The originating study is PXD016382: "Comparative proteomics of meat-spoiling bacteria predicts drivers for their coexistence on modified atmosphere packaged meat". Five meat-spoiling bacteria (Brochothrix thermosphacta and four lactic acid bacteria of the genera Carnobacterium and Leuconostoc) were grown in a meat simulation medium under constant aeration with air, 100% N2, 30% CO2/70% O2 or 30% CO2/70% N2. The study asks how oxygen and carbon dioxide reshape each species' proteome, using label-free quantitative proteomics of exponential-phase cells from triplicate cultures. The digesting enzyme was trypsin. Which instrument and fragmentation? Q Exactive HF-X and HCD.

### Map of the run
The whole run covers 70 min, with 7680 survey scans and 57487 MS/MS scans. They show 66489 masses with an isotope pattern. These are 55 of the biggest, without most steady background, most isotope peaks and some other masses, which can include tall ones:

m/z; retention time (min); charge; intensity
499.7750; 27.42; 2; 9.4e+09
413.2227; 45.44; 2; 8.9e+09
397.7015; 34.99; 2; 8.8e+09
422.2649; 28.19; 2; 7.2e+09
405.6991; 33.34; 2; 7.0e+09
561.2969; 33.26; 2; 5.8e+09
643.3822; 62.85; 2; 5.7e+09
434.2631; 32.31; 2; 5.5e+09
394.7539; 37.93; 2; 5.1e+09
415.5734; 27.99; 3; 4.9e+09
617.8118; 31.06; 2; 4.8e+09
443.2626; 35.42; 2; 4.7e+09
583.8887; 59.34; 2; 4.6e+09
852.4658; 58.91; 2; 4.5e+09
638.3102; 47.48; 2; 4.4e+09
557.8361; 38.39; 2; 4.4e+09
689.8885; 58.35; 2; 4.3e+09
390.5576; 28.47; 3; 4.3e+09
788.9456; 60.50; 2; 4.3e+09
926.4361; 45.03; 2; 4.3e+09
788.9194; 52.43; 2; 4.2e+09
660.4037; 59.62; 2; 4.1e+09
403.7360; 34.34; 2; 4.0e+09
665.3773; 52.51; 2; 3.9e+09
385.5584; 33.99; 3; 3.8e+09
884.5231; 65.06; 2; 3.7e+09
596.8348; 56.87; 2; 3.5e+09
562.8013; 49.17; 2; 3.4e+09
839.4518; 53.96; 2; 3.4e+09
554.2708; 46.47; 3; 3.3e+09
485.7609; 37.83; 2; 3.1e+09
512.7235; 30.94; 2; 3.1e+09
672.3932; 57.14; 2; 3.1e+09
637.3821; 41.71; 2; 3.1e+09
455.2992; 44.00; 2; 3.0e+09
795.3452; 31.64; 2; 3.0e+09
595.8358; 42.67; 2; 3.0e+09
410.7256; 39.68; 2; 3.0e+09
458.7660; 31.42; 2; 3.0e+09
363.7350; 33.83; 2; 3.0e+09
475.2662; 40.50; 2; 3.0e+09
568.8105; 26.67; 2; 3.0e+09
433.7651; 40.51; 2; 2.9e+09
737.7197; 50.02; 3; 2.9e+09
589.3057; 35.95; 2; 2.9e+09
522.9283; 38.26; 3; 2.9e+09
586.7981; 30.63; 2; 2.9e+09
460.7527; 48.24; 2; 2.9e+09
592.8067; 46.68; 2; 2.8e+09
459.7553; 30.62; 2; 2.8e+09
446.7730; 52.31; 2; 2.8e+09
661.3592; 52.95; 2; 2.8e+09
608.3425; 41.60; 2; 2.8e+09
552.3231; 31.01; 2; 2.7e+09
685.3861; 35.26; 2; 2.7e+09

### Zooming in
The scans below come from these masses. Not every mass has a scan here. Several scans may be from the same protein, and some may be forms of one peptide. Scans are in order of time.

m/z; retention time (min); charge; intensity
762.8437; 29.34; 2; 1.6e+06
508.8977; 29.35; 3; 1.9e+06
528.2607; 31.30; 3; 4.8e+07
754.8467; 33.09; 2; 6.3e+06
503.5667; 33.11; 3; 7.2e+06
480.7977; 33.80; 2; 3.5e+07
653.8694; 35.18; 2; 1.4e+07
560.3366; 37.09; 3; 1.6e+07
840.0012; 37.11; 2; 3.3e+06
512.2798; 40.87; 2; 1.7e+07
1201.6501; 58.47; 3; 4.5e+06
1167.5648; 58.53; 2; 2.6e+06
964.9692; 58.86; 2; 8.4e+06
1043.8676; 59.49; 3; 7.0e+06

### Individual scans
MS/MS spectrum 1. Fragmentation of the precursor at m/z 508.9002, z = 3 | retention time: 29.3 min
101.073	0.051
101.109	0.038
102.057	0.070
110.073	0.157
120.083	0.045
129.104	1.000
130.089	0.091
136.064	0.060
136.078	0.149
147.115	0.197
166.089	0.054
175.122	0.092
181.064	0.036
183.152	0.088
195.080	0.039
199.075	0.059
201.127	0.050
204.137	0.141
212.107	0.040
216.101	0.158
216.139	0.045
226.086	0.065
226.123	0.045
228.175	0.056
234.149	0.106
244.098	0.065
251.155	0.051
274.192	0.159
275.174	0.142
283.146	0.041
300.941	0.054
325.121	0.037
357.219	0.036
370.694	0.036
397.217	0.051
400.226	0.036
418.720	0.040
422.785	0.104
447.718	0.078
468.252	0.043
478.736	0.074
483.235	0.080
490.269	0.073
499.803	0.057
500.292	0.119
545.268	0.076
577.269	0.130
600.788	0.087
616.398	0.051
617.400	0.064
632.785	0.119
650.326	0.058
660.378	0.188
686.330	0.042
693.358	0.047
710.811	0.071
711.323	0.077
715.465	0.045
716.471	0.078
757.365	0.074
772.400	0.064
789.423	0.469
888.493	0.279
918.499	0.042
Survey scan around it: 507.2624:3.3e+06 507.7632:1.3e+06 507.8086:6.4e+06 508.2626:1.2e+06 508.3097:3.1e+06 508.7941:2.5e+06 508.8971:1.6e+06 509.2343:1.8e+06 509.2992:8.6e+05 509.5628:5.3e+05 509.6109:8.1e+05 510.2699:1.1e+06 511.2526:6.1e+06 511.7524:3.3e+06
Peak identities:
* 101.07 = immonium Q
* 101.11 = immonium K
* 102.06 = immonium E
* 110.07 = immonium H
* 129.10 = y1-H2O
* 130.09 = y1-NH3
* 136.08 = immonium Y
* 147.12 = y1
* 216.10 = a2
* 216.14 = y2-H2O
* 226.09 = b2-H2O
* 234.15 = y2
* 244.10 = b2
* 397.22 = y3
* 447.72 = y8^2
* 468.25 = y4
* 483.24 = y9^2
* 545.27 = y11-CH4SO^2
* 577.27 = y11^2
* 632.79 = y12-NH3^2
* 686.33 = y6
* 757.37 = y7
Likeliest peptide: NEQGMAHAAM[Oxidation]AYSK
Confidence: near certain
Lower-ranked matches: none
Source protein: 3D-(3,5/4)-trihydroxycyclohexane-1,2-dione acylhydrolase (Decyclizing) (iolD, A0A1D2LCV4)

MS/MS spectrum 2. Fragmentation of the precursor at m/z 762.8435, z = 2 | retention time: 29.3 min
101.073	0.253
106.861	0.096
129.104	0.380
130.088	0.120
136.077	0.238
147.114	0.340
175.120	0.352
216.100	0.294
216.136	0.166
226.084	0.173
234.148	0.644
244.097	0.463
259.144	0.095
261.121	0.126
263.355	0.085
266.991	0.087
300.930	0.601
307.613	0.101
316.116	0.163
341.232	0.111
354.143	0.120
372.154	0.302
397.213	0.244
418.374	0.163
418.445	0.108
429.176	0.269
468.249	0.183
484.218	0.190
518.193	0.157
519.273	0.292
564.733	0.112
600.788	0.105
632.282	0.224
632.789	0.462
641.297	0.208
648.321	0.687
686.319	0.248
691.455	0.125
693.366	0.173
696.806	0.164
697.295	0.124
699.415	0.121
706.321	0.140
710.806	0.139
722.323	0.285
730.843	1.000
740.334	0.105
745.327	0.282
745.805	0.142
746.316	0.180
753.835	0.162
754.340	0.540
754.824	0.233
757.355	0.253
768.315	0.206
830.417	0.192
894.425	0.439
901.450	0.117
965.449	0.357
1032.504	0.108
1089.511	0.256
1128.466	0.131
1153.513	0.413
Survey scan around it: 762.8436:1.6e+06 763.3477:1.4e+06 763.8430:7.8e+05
The same neutral mass as scan 1, in a different charge state and at about the same time. The peaks in common include scan 1's b2, y1, y2, y3, y4, y6 and y7.
Peak identities:
* 101.07 = immonium Q
* 129.10 = y1-H2O
* 130.09 = y1-NH3
* 136.08 = immonium Y
* 147.11 = y1
* 216.10 = a2
* 216.14 = y2-H2O
* 226.08 = b2-H2O
* 234.15 = y2
* 244.10 = b2
* 354.14 = b3-H2O
* 372.15 = b3
* 397.21 = y3
* 429.18 = b4
* 468.25 = y4
* 564.73 = b11^2
* 632.28 = y12-H2O^2
* 632.79 = y12-NH3^2
* 641.30 = y12^2
* 686.32 = y6
* 693.37 = y7-CH4SO
* 696.81 = y13-H2O^2
* 697.30 = y13-NH3^2
* 730.84 = p-CH4SO^2
* 740.33 = y7-NH3
* 753.84 = p-H2O^2
* 757.36 = y7
* 768.32 = b7
* 830.42 = y8-CH4SO
* 894.43 = y8
* 965.45 = y9
* 1032.50 = y10-CH4SO
* 1128.47 = b11
* 1153.51 = y11
Likeliest peptide: NEQGMAHAAM[Oxidation]AYSK
Confidence: near certain
Lower-ranked matches: none
Source protein: 3D-(3,5/4)-trihydroxycyclohexane-1,2-dione acylhydrolase (Decyclizing) (iolD, A0A1D2LCV4)

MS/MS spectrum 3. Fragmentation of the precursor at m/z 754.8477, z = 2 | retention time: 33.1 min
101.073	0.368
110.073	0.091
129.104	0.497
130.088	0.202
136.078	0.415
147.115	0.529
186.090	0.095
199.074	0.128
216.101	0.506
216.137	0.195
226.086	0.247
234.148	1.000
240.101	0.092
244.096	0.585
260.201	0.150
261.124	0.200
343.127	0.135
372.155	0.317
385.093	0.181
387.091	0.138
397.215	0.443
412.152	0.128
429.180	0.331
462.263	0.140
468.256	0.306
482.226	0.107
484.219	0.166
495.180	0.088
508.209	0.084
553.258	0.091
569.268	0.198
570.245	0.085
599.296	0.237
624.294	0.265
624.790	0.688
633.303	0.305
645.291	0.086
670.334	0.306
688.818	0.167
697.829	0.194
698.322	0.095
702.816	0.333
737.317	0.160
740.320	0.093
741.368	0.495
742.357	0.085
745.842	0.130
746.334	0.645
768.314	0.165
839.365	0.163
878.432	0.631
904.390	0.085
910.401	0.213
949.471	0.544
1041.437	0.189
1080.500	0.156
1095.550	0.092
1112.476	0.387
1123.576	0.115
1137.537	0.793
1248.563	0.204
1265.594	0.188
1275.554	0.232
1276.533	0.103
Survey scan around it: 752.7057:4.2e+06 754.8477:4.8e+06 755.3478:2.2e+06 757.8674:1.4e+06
Compared with scan 2, this peptide measures about 15.99 Da lighter. The peaks in common include scan 2's b2, b3, b4, b7, y1, y2, y3 and y4. Shifted by that mass: scan 2's b11 to 1112.48, y6 to 670.33, y7 to 741.37, y8 to 878.43, y9 to 949.47.
Peak identities:
* 101.07 = immonium Q
* 110.07 = immonium H
* 129.10 = y1-H2O
* 130.09 = y1-NH3
* 136.08 = immonium Y
* 147.12 = y1
* 186.09 = internal QG
* 216.10 = a2
* 216.14 = y2-H2O
* 226.09 = b2-H2O
* 234.15 = y2
* 244.10 = b2
* 372.16 = b3
* 397.22 = y3
* 412.15 = b4-NH3
* 429.18 = b4
* 468.26 = y4
* 569.27 = y11^2
* 599.30 = y5
* 624.29 = y12-H2O^2
* 624.79 = y12-NH3^2
* 633.30 = y12^2
* 670.33 = y6
* 688.82 = y13-H2O^2
* 697.83 = y13^2
* 740.32 = a7
* 741.37 = y7
* 745.84 = p-H2O^2
* 746.33 = p-NH3^2
* 768.31 = b7
* 839.37 = b8
* 878.43 = y8
* 910.40 = b9
* 949.47 = y9
* 1041.44 = b10
* 1112.48 = b11
* 1137.54 = y11
* 1248.56 = y12-NH3
* 1265.59 = y12
* 1275.55 = b12
Likeliest peptide: NEQGMAHAAMAYSK
Confidence: near certain
Lower-ranked matches: none
Source protein: 3D-(3,5/4)-trihydroxycyclohexane-1,2-dione acylhydrolase (Decyclizing) (iolD, A0A1D2LCV4)

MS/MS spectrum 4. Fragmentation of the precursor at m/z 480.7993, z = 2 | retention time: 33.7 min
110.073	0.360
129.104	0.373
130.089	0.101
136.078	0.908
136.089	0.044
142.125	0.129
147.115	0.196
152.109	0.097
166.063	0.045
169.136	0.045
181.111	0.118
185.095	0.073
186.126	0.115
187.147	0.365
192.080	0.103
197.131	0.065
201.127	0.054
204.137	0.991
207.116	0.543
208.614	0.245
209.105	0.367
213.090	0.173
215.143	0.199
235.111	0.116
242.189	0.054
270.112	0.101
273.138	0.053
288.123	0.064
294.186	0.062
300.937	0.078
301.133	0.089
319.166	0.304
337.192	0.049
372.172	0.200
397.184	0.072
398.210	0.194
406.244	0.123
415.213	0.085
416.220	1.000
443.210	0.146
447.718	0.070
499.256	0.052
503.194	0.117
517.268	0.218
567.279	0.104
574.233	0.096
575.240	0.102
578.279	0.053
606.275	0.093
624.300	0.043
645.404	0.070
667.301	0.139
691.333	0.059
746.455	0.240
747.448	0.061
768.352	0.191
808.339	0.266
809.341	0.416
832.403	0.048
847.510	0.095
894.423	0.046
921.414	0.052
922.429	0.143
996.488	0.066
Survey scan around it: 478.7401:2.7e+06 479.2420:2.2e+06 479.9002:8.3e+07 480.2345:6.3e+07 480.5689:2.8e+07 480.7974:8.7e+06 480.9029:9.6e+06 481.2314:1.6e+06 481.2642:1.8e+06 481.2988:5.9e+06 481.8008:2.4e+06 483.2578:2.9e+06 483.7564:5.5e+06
Peak identities:
* 130.09 = y1-NH3
* 147.12 = y1
* 187.15 = a2
* 197.13 = b2-H2O
* 215.14 = b2
* 645.40 = y6
* 746.46 = y7
Likeliest peptide: LTTSQALVK
Confidence: toss-up
Lower-ranked matches: none
Source protein: 3D-(3,5/4)-trihydroxycyclohexane-1,2-dione acylhydrolase (Decyclizing) (iolD, A0A1D2LCV4), if the peptide is right

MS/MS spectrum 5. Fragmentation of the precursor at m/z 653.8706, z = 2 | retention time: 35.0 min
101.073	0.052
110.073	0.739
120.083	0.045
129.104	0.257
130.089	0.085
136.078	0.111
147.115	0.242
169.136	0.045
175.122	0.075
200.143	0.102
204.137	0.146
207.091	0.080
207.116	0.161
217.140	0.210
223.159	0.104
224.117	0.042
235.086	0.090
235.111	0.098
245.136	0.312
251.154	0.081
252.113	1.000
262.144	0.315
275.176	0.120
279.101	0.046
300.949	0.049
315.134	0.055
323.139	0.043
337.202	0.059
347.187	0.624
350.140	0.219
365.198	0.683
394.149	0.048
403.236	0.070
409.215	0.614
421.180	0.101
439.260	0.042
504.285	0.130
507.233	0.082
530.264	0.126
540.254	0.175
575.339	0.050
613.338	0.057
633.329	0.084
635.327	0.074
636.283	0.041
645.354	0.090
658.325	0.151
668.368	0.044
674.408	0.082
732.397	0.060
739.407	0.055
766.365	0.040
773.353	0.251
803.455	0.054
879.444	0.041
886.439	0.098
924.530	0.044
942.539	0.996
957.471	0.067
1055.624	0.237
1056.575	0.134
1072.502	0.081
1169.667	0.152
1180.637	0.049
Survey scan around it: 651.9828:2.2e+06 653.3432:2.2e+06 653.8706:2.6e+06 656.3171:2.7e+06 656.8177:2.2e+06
Peak identities:
* 101.07 = immonium Q
* 110.07 = immonium H
* 129.10 = y1-H2O
* 130.09 = y1-NH3
* 147.12 = y1
* 204.14 = y2
* 224.12 = a2
* 235.09 = b2-NH3
* 252.11 = b2
* 275.18 = y3
* 337.20 = a3
* 347.19 = b3-H2O
* 365.20 = b3
* 403.24 = y4
* 439.26 = internal PLVE
* 504.29 = y5
* 575.34 = b5
* 633.33 = y6
* 645.35 = p-NH3^2
* 668.37 = internal PLVETQ
* 674.41 = b6
* 732.40 = y7
* 803.46 = b7
* 924.53 = y9-H2O
* 942.54 = y9
* 1055.62 = y10
* 1169.67 = y11
Likeliest peptide: HNIPLVETQAGK
Confidence: near certain
Lower-ranked matches: none
Source protein: 3D-(3,5/4)-trihydroxycyclohexane-1,2-dione acylhydrolase (Decyclizing) (iolD, A0A1D2LCV4)

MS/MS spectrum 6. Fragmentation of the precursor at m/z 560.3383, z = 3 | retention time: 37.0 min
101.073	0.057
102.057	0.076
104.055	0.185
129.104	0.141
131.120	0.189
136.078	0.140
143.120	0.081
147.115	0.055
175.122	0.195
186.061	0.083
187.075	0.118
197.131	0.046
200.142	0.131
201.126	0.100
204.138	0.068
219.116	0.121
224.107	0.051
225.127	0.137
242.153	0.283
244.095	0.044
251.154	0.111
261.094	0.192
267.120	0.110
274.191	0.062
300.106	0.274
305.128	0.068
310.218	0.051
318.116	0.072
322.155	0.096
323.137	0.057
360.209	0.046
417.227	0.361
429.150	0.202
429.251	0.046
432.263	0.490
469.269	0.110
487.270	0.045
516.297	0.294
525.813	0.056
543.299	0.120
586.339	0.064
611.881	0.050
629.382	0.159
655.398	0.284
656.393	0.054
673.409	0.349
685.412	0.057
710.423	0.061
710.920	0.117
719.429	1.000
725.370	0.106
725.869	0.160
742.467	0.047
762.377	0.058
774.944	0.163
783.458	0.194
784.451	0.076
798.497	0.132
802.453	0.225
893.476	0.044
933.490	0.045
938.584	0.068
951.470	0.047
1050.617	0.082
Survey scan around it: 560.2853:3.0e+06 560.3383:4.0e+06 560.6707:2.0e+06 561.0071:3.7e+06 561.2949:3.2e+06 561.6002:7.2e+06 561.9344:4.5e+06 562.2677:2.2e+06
Peak identities:
* 101.07 = immonium Q
* 175.12 = y1
* 197.13 = internal PV
* 225.13 = b2-NH3
* 242.15 = b2
* 310.22 = internal PVI
* 417.23 = y5
* 469.27 = b8^2
* 516.30 = y6
* 525.81 = b9^2
* 611.88 = y12^2
* 629.38 = y7
* 655.40 = y13^2
* 710.42 = y14-H2O^2
* 710.92 = y14-NH3^2
* 719.43 = y14^2
* 742.47 = y8
* 774.94 = y15-NH3^2
* 783.46 = y15^2
* 938.58 = y10
* 1050.62 = b9
Likeliest peptide: IQQSQRPVIIVGGGAR
Confidence: near certain
Lower-ranked matches: none
Source protein: 3D-(3,5/4)-trihydroxycyclohexane-1,2-dione acylhydrolase (Decyclizing) (iolD, A0A1D2LCV4)

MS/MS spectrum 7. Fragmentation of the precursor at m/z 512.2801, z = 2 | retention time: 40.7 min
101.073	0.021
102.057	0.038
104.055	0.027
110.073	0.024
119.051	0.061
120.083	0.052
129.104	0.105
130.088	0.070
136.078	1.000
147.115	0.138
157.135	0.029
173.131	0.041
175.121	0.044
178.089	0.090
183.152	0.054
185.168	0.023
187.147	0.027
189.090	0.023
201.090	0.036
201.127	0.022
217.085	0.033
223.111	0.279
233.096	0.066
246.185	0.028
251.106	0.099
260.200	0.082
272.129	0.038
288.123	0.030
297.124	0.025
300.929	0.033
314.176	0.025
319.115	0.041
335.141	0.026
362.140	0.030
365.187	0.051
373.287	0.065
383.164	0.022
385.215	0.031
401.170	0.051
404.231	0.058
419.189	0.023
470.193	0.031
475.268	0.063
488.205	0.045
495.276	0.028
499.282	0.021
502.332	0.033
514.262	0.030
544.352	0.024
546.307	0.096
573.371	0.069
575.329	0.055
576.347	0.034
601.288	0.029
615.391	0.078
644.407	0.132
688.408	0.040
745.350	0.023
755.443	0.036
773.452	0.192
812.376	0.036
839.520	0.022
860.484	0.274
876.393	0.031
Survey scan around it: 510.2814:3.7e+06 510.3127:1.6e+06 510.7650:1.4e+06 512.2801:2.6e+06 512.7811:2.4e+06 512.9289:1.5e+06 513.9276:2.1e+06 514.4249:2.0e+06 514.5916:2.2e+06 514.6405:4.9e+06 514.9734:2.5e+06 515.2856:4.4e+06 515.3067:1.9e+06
Peak identities:
* 102.06 = immonium E
* 129.10 = y1-H2O
* 130.09 = y1-NH3
* 136.08 = immonium Y
* 147.12 = y1
* 189.09 = internal SE-CO
* 201.09 = internal EA
* 217.09 = internal SE
* 223.11 = a2
* 233.10 = b2-H2O
* 251.11 = b2
* 260.20 = y2
* 272.13 = internal EAA
* 288.12 = internal SEA
* 314.18 = internal AEI
* 362.14 = b3-H2O
* 373.29 = y3
* 385.22 = internal AAEI
* 401.17 = internal EAAE
* 502.33 = y4
* 573.37 = y5
* 644.41 = y6
* 755.44 = y7-H2O
* 773.45 = y7
* 860.48 = y8
Likeliest peptide: YSEAAEILK
Confidence: near certain
Lower-ranked matches: none
Source protein: 3D-(3,5/4)-trihydroxycyclohexane-1,2-dione acylhydrolase (Decyclizing) (iolD, A0A1D2LCV4)

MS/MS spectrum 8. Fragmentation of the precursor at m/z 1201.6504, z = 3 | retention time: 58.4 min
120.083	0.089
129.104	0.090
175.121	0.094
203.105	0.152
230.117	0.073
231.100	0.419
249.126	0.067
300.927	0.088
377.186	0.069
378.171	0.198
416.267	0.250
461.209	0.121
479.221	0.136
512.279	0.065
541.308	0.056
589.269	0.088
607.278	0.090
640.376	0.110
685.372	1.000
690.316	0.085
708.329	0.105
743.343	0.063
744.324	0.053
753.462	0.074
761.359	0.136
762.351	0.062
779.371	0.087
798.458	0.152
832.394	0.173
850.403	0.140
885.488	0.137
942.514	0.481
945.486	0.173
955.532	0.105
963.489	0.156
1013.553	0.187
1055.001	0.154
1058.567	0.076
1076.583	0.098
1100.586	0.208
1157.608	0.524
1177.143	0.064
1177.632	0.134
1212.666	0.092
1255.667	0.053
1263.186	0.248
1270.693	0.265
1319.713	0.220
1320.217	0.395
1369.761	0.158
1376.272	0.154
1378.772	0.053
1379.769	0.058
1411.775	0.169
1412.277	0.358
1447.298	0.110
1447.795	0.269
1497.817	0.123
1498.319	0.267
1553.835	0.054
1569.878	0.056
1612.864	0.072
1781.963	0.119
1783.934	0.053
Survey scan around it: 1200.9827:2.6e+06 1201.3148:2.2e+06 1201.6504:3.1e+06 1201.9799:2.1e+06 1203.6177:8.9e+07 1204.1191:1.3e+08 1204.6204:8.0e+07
Peak identities:
* 120.08 = immonium F
* 175.12 = y1
* 203.11 = a2
* 230.12 = internal TQ
* 231.10 = b2
* 249.13 = internal FT
* 377.19 = internal FTQ
* 378.17 = b3
* 416.27 = y3
* 461.21 = b4-H2O
* 479.22 = b4
* 512.28 = internal PDSIV
* 589.27 = b5-H2O
* 607.28 = b5
* 685.37 = y6
* 690.32 = b6-H2O
* 708.33 = b6
* 761.36 = b7-H2O
* 779.37 = b7
* 798.46 = y7
* 832.39 = b8-H2O
* 850.40 = b8
* 885.49 = y8
* 942.51 = y9
* 945.49 = b9-H2O
* 955.53 = y19^2
* 963.49 = b9
* 1013.55 = y10
* 1058.57 = b10-H2O
* 1076.58 = b10
* 1100.59 = y11
* 1157.61 = y12
* 1177.14 = y23^2
* 1177.63 = b11
* 1212.67 = y24^2
* 1263.19 = y25^2
* 1270.69 = y13
* 1319.71 = y26^2
* 1320.22 = y26^2 isotope
* 1369.76 = y14
* 1376.27 = y27^2
* 1411.78 = y28^2
* 1412.28 = y28^2 isotope
* 1447.30 = y29^2
* 1447.80 = y29^2 isotope
* 1497.82 = y30^2
* 1498.32 = b30-H2O^2
* 1569.88 = y16
* 1781.96 = y18
Likeliest peptide: TEFTQTAALITANETVKPDSIVIGSAGSLPGDLQR with an M+2 precursor
Confidence: near certain
Lower-ranked matches: none
Source protein: 3D-(3,5/4)-trihydroxycyclohexane-1,2-dione acylhydrolase (Decyclizing) (iolD, A0A1D2LCV4)

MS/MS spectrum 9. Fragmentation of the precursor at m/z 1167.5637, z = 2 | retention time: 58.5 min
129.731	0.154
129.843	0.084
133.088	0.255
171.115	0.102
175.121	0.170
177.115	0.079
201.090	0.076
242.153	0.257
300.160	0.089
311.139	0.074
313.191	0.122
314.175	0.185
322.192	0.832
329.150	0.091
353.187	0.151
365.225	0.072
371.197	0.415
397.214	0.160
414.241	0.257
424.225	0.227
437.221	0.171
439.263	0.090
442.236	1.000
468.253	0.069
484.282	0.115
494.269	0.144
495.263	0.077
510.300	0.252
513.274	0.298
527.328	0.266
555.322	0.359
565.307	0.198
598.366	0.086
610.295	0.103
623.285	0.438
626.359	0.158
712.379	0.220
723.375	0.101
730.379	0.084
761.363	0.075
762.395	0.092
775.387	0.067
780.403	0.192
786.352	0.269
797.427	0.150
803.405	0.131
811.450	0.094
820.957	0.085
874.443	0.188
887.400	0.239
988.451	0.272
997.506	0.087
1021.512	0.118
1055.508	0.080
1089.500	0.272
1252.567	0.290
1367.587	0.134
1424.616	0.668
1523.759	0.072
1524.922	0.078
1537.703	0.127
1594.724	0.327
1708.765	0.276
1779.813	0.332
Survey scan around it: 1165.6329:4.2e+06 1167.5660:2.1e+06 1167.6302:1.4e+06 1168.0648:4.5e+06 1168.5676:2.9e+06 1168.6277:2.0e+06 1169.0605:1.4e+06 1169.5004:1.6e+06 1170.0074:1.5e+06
Peak identities:
* 171.12 = internal GL
* 175.12 = y1
* 201.09 = internal EA
* 242.15 = b3
* 300.16 = internal GLE
* 314.18 = internal LEA
* 322.19 = y2
* 353.19 = b4-H2O
* 371.20 = b4
* 414.24 = a5
* 424.23 = b5-H2O
* 437.22 = y3
* 442.24 = b5
* 527.33 = a6
* 555.32 = b6
* 598.37 = a7
* 623.29 = y5
* 626.36 = b7
* 723.38 = b8-NH3
* 780.40 = b9-NH3
* 786.35 = y6
* 797.43 = b9
* 887.40 = y7
* 988.45 = y8
* 1089.50 = y9
* 1252.57 = y10
* 1367.59 = y11
* 1424.62 = y12
* 1537.70 = y13
* 1594.72 = y14
* 1708.77 = y15
* 1779.81 = y16
Likeliest peptide: AGLEAIANGLGDYTTTYGEDFR
Confidence: near certain
Lower-ranked matches: none
Source protein: 3D-(3,5/4)-trihydroxycyclohexane-1,2-dione acylhydrolase (Decyclizing) (iolD, A0A1D2LCV4)

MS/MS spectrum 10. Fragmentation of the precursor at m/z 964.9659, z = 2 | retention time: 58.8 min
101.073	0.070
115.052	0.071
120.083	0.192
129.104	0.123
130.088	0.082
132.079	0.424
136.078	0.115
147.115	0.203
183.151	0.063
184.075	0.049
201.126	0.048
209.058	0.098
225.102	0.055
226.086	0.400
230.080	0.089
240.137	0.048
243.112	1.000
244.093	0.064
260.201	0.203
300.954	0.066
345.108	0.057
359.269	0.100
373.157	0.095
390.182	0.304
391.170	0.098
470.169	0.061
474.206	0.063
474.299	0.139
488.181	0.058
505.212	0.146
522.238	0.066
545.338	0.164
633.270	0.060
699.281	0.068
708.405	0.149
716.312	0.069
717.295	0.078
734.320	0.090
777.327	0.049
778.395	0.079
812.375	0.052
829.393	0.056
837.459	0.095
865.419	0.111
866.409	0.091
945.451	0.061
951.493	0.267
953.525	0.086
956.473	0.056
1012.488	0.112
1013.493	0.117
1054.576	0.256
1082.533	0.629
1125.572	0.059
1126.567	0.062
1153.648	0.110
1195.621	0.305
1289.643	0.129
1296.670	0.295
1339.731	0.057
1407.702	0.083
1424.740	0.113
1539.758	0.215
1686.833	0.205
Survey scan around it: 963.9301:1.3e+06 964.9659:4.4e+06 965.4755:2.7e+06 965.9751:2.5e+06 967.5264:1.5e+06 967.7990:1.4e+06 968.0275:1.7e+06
Peak identities:
* 101.07 = immonium Q
* 120.08 = immonium F
* 129.10 = y1-H2O
* 130.09 = y1-NH3
* 136.08 = immonium Y
* 147.12 = y1
* 225.10 = b2-H2O
* 226.09 = b2-NH3
* 243.11 = b2
* 260.20 = y2
* 359.27 = y3
* 373.16 = b3-NH3
* 390.18 = b3
* 391.17 = internal QFD
* 474.30 = y4
* 488.18 = b4-NH3
* 505.21 = b4
* 545.34 = y5
* 633.27 = b5
* 708.41 = y6
* 716.31 = b6-H2O
* 717.30 = b6-NH3
* 734.32 = b6
* 829.39 = b7-H2O
* 951.49 = y8
* 1082.53 = y9
* 1195.62 = y10
* 1296.67 = y11
* 1407.70 = y12-NH3
* 1424.74 = y12
* 1539.76 = y13
* 1686.83 = y14
Likeliest peptide: NQFDQTIMNEYADVLK
Confidence: very likely
Lower-ranked matches: none
Source protein: 3D-(3,5/4)-trihydroxycyclohexane-1,2-dione acylhydrolase (Decyclizing) (iolD, A0A1D2LCV4)

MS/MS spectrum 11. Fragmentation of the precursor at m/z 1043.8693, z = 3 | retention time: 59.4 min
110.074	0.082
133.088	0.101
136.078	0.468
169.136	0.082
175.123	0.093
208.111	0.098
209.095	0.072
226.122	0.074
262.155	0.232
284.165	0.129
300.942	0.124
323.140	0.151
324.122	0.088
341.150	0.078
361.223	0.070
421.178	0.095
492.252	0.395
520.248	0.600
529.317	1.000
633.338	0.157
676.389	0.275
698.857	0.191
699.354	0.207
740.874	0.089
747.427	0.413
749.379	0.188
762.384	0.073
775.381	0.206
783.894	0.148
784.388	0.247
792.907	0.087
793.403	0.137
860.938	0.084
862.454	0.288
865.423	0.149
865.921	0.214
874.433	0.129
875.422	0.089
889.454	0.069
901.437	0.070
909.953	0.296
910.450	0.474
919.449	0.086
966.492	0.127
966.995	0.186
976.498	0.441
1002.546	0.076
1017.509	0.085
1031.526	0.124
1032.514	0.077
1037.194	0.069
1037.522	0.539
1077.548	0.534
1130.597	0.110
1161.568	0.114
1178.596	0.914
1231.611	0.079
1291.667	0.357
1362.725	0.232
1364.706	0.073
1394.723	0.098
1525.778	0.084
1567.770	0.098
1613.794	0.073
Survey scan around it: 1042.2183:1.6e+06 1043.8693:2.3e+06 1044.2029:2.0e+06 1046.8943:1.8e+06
Peak identities:
* 110.07 = immonium H
* 136.08 = immonium Y
* 175.12 = y1
* 208.11 = b2-H2O
* 209.10 = b2-NH3
* 226.12 = b2
* 262.16 = y2
* 323.14 = b3-H2O
* 324.12 = b3-NH3
* 341.15 = b3
* 361.22 = y3
* 421.18 = b4-NH3
* 520.25 = b5-NH3
* 529.32 = y5
* 633.34 = b6-NH3
* 676.39 = y6
* 698.86 = b12-H2O^2
* 699.35 = b12-NH3^2
* 747.43 = y7
* 749.38 = b13-H2O^2
* 862.45 = y8
* 874.43 = b15-H2O^2
* 889.45 = b8-NH3
* 909.95 = b16-H2O^2
* 910.45 = b16-NH3^2
* 966.49 = b17-H2O^2
* 967.00 = b17-H2O^2 isotope
* 976.50 = y9
* 1002.55 = b9-NH3
* 1017.51 = b18-NH3^2
* 1037.19 = p-H2O^3
* 1037.52 = p-NH3^3
* 1077.55 = y10
* 1130.60 = b10-H2O
* 1161.57 = y11-NH3
* 1178.60 = y11
* 1362.73 = y13
* 1525.78 = y14
Likeliest peptide: QPDPVLQQLEHETSYAITTNDAFPAVSR with an M+2 precursor
Confidence: very likely
Lower-ranked matches: QPDPVLQ[Deamidated]QLEHETSYAITTNDAFPAVSR with an M+1 precursor (long shot)
Deamidation and a 13C precursor both add about 1 Da.
Source protein: 3D-(3,5/4)-trihydroxycyclohexane-1,2-dione acylhydrolase (Decyclizing) (iolD, A0A1D2LCV4)

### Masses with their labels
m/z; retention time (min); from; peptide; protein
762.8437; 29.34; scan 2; NEQGMAHAAM[Oxidation]AYSK; iolD
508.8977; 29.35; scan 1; NEQGMAHAAM[Oxidation]AYSK; iolD
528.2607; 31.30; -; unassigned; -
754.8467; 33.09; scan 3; NEQGMAHAAMAYSK; iolD
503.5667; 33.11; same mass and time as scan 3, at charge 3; NEQGMAHAAMAYSK; iolD
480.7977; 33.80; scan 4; LTTSQALVK (only a guess); iolD, if the peptide is right
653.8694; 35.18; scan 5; HNIPLVETQAGK; iolD
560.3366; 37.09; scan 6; IQQSQRPVIIVGGGAR; iolD
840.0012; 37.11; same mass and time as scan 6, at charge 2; IQQSQRPVIIVGGGAR; iolD
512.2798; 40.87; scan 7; YSEAAEILK; iolD
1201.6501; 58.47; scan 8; TEFTQTAALITANETVKPDSIVIGSAGSLPGDLQR with an M+2 precursor; iolD
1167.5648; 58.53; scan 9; AGLEAIANGLGDYTTTYGEDFR; iolD
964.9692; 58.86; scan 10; NQFDQTIMNEYADVLK; iolD
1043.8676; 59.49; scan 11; QPDPVLQQLEHETSYAITTNDAFPAVSR with an M+2 precursor; iolD

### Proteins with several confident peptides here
- Scans 1, 2, 3, 5, 6, 7, 8, 9, 10 and 11: 8 peptides of 3D-(3,5/4)-trihydroxycyclohexane-1,2-dione acylhydrolase (Decyclizing) (iolD, A0A1D2LCV4). These scans cover residues 64-77, 124-151, 226-250, 256-267, 347-368 and 397-447 of its 635 residues. Scan 4 may belong here too.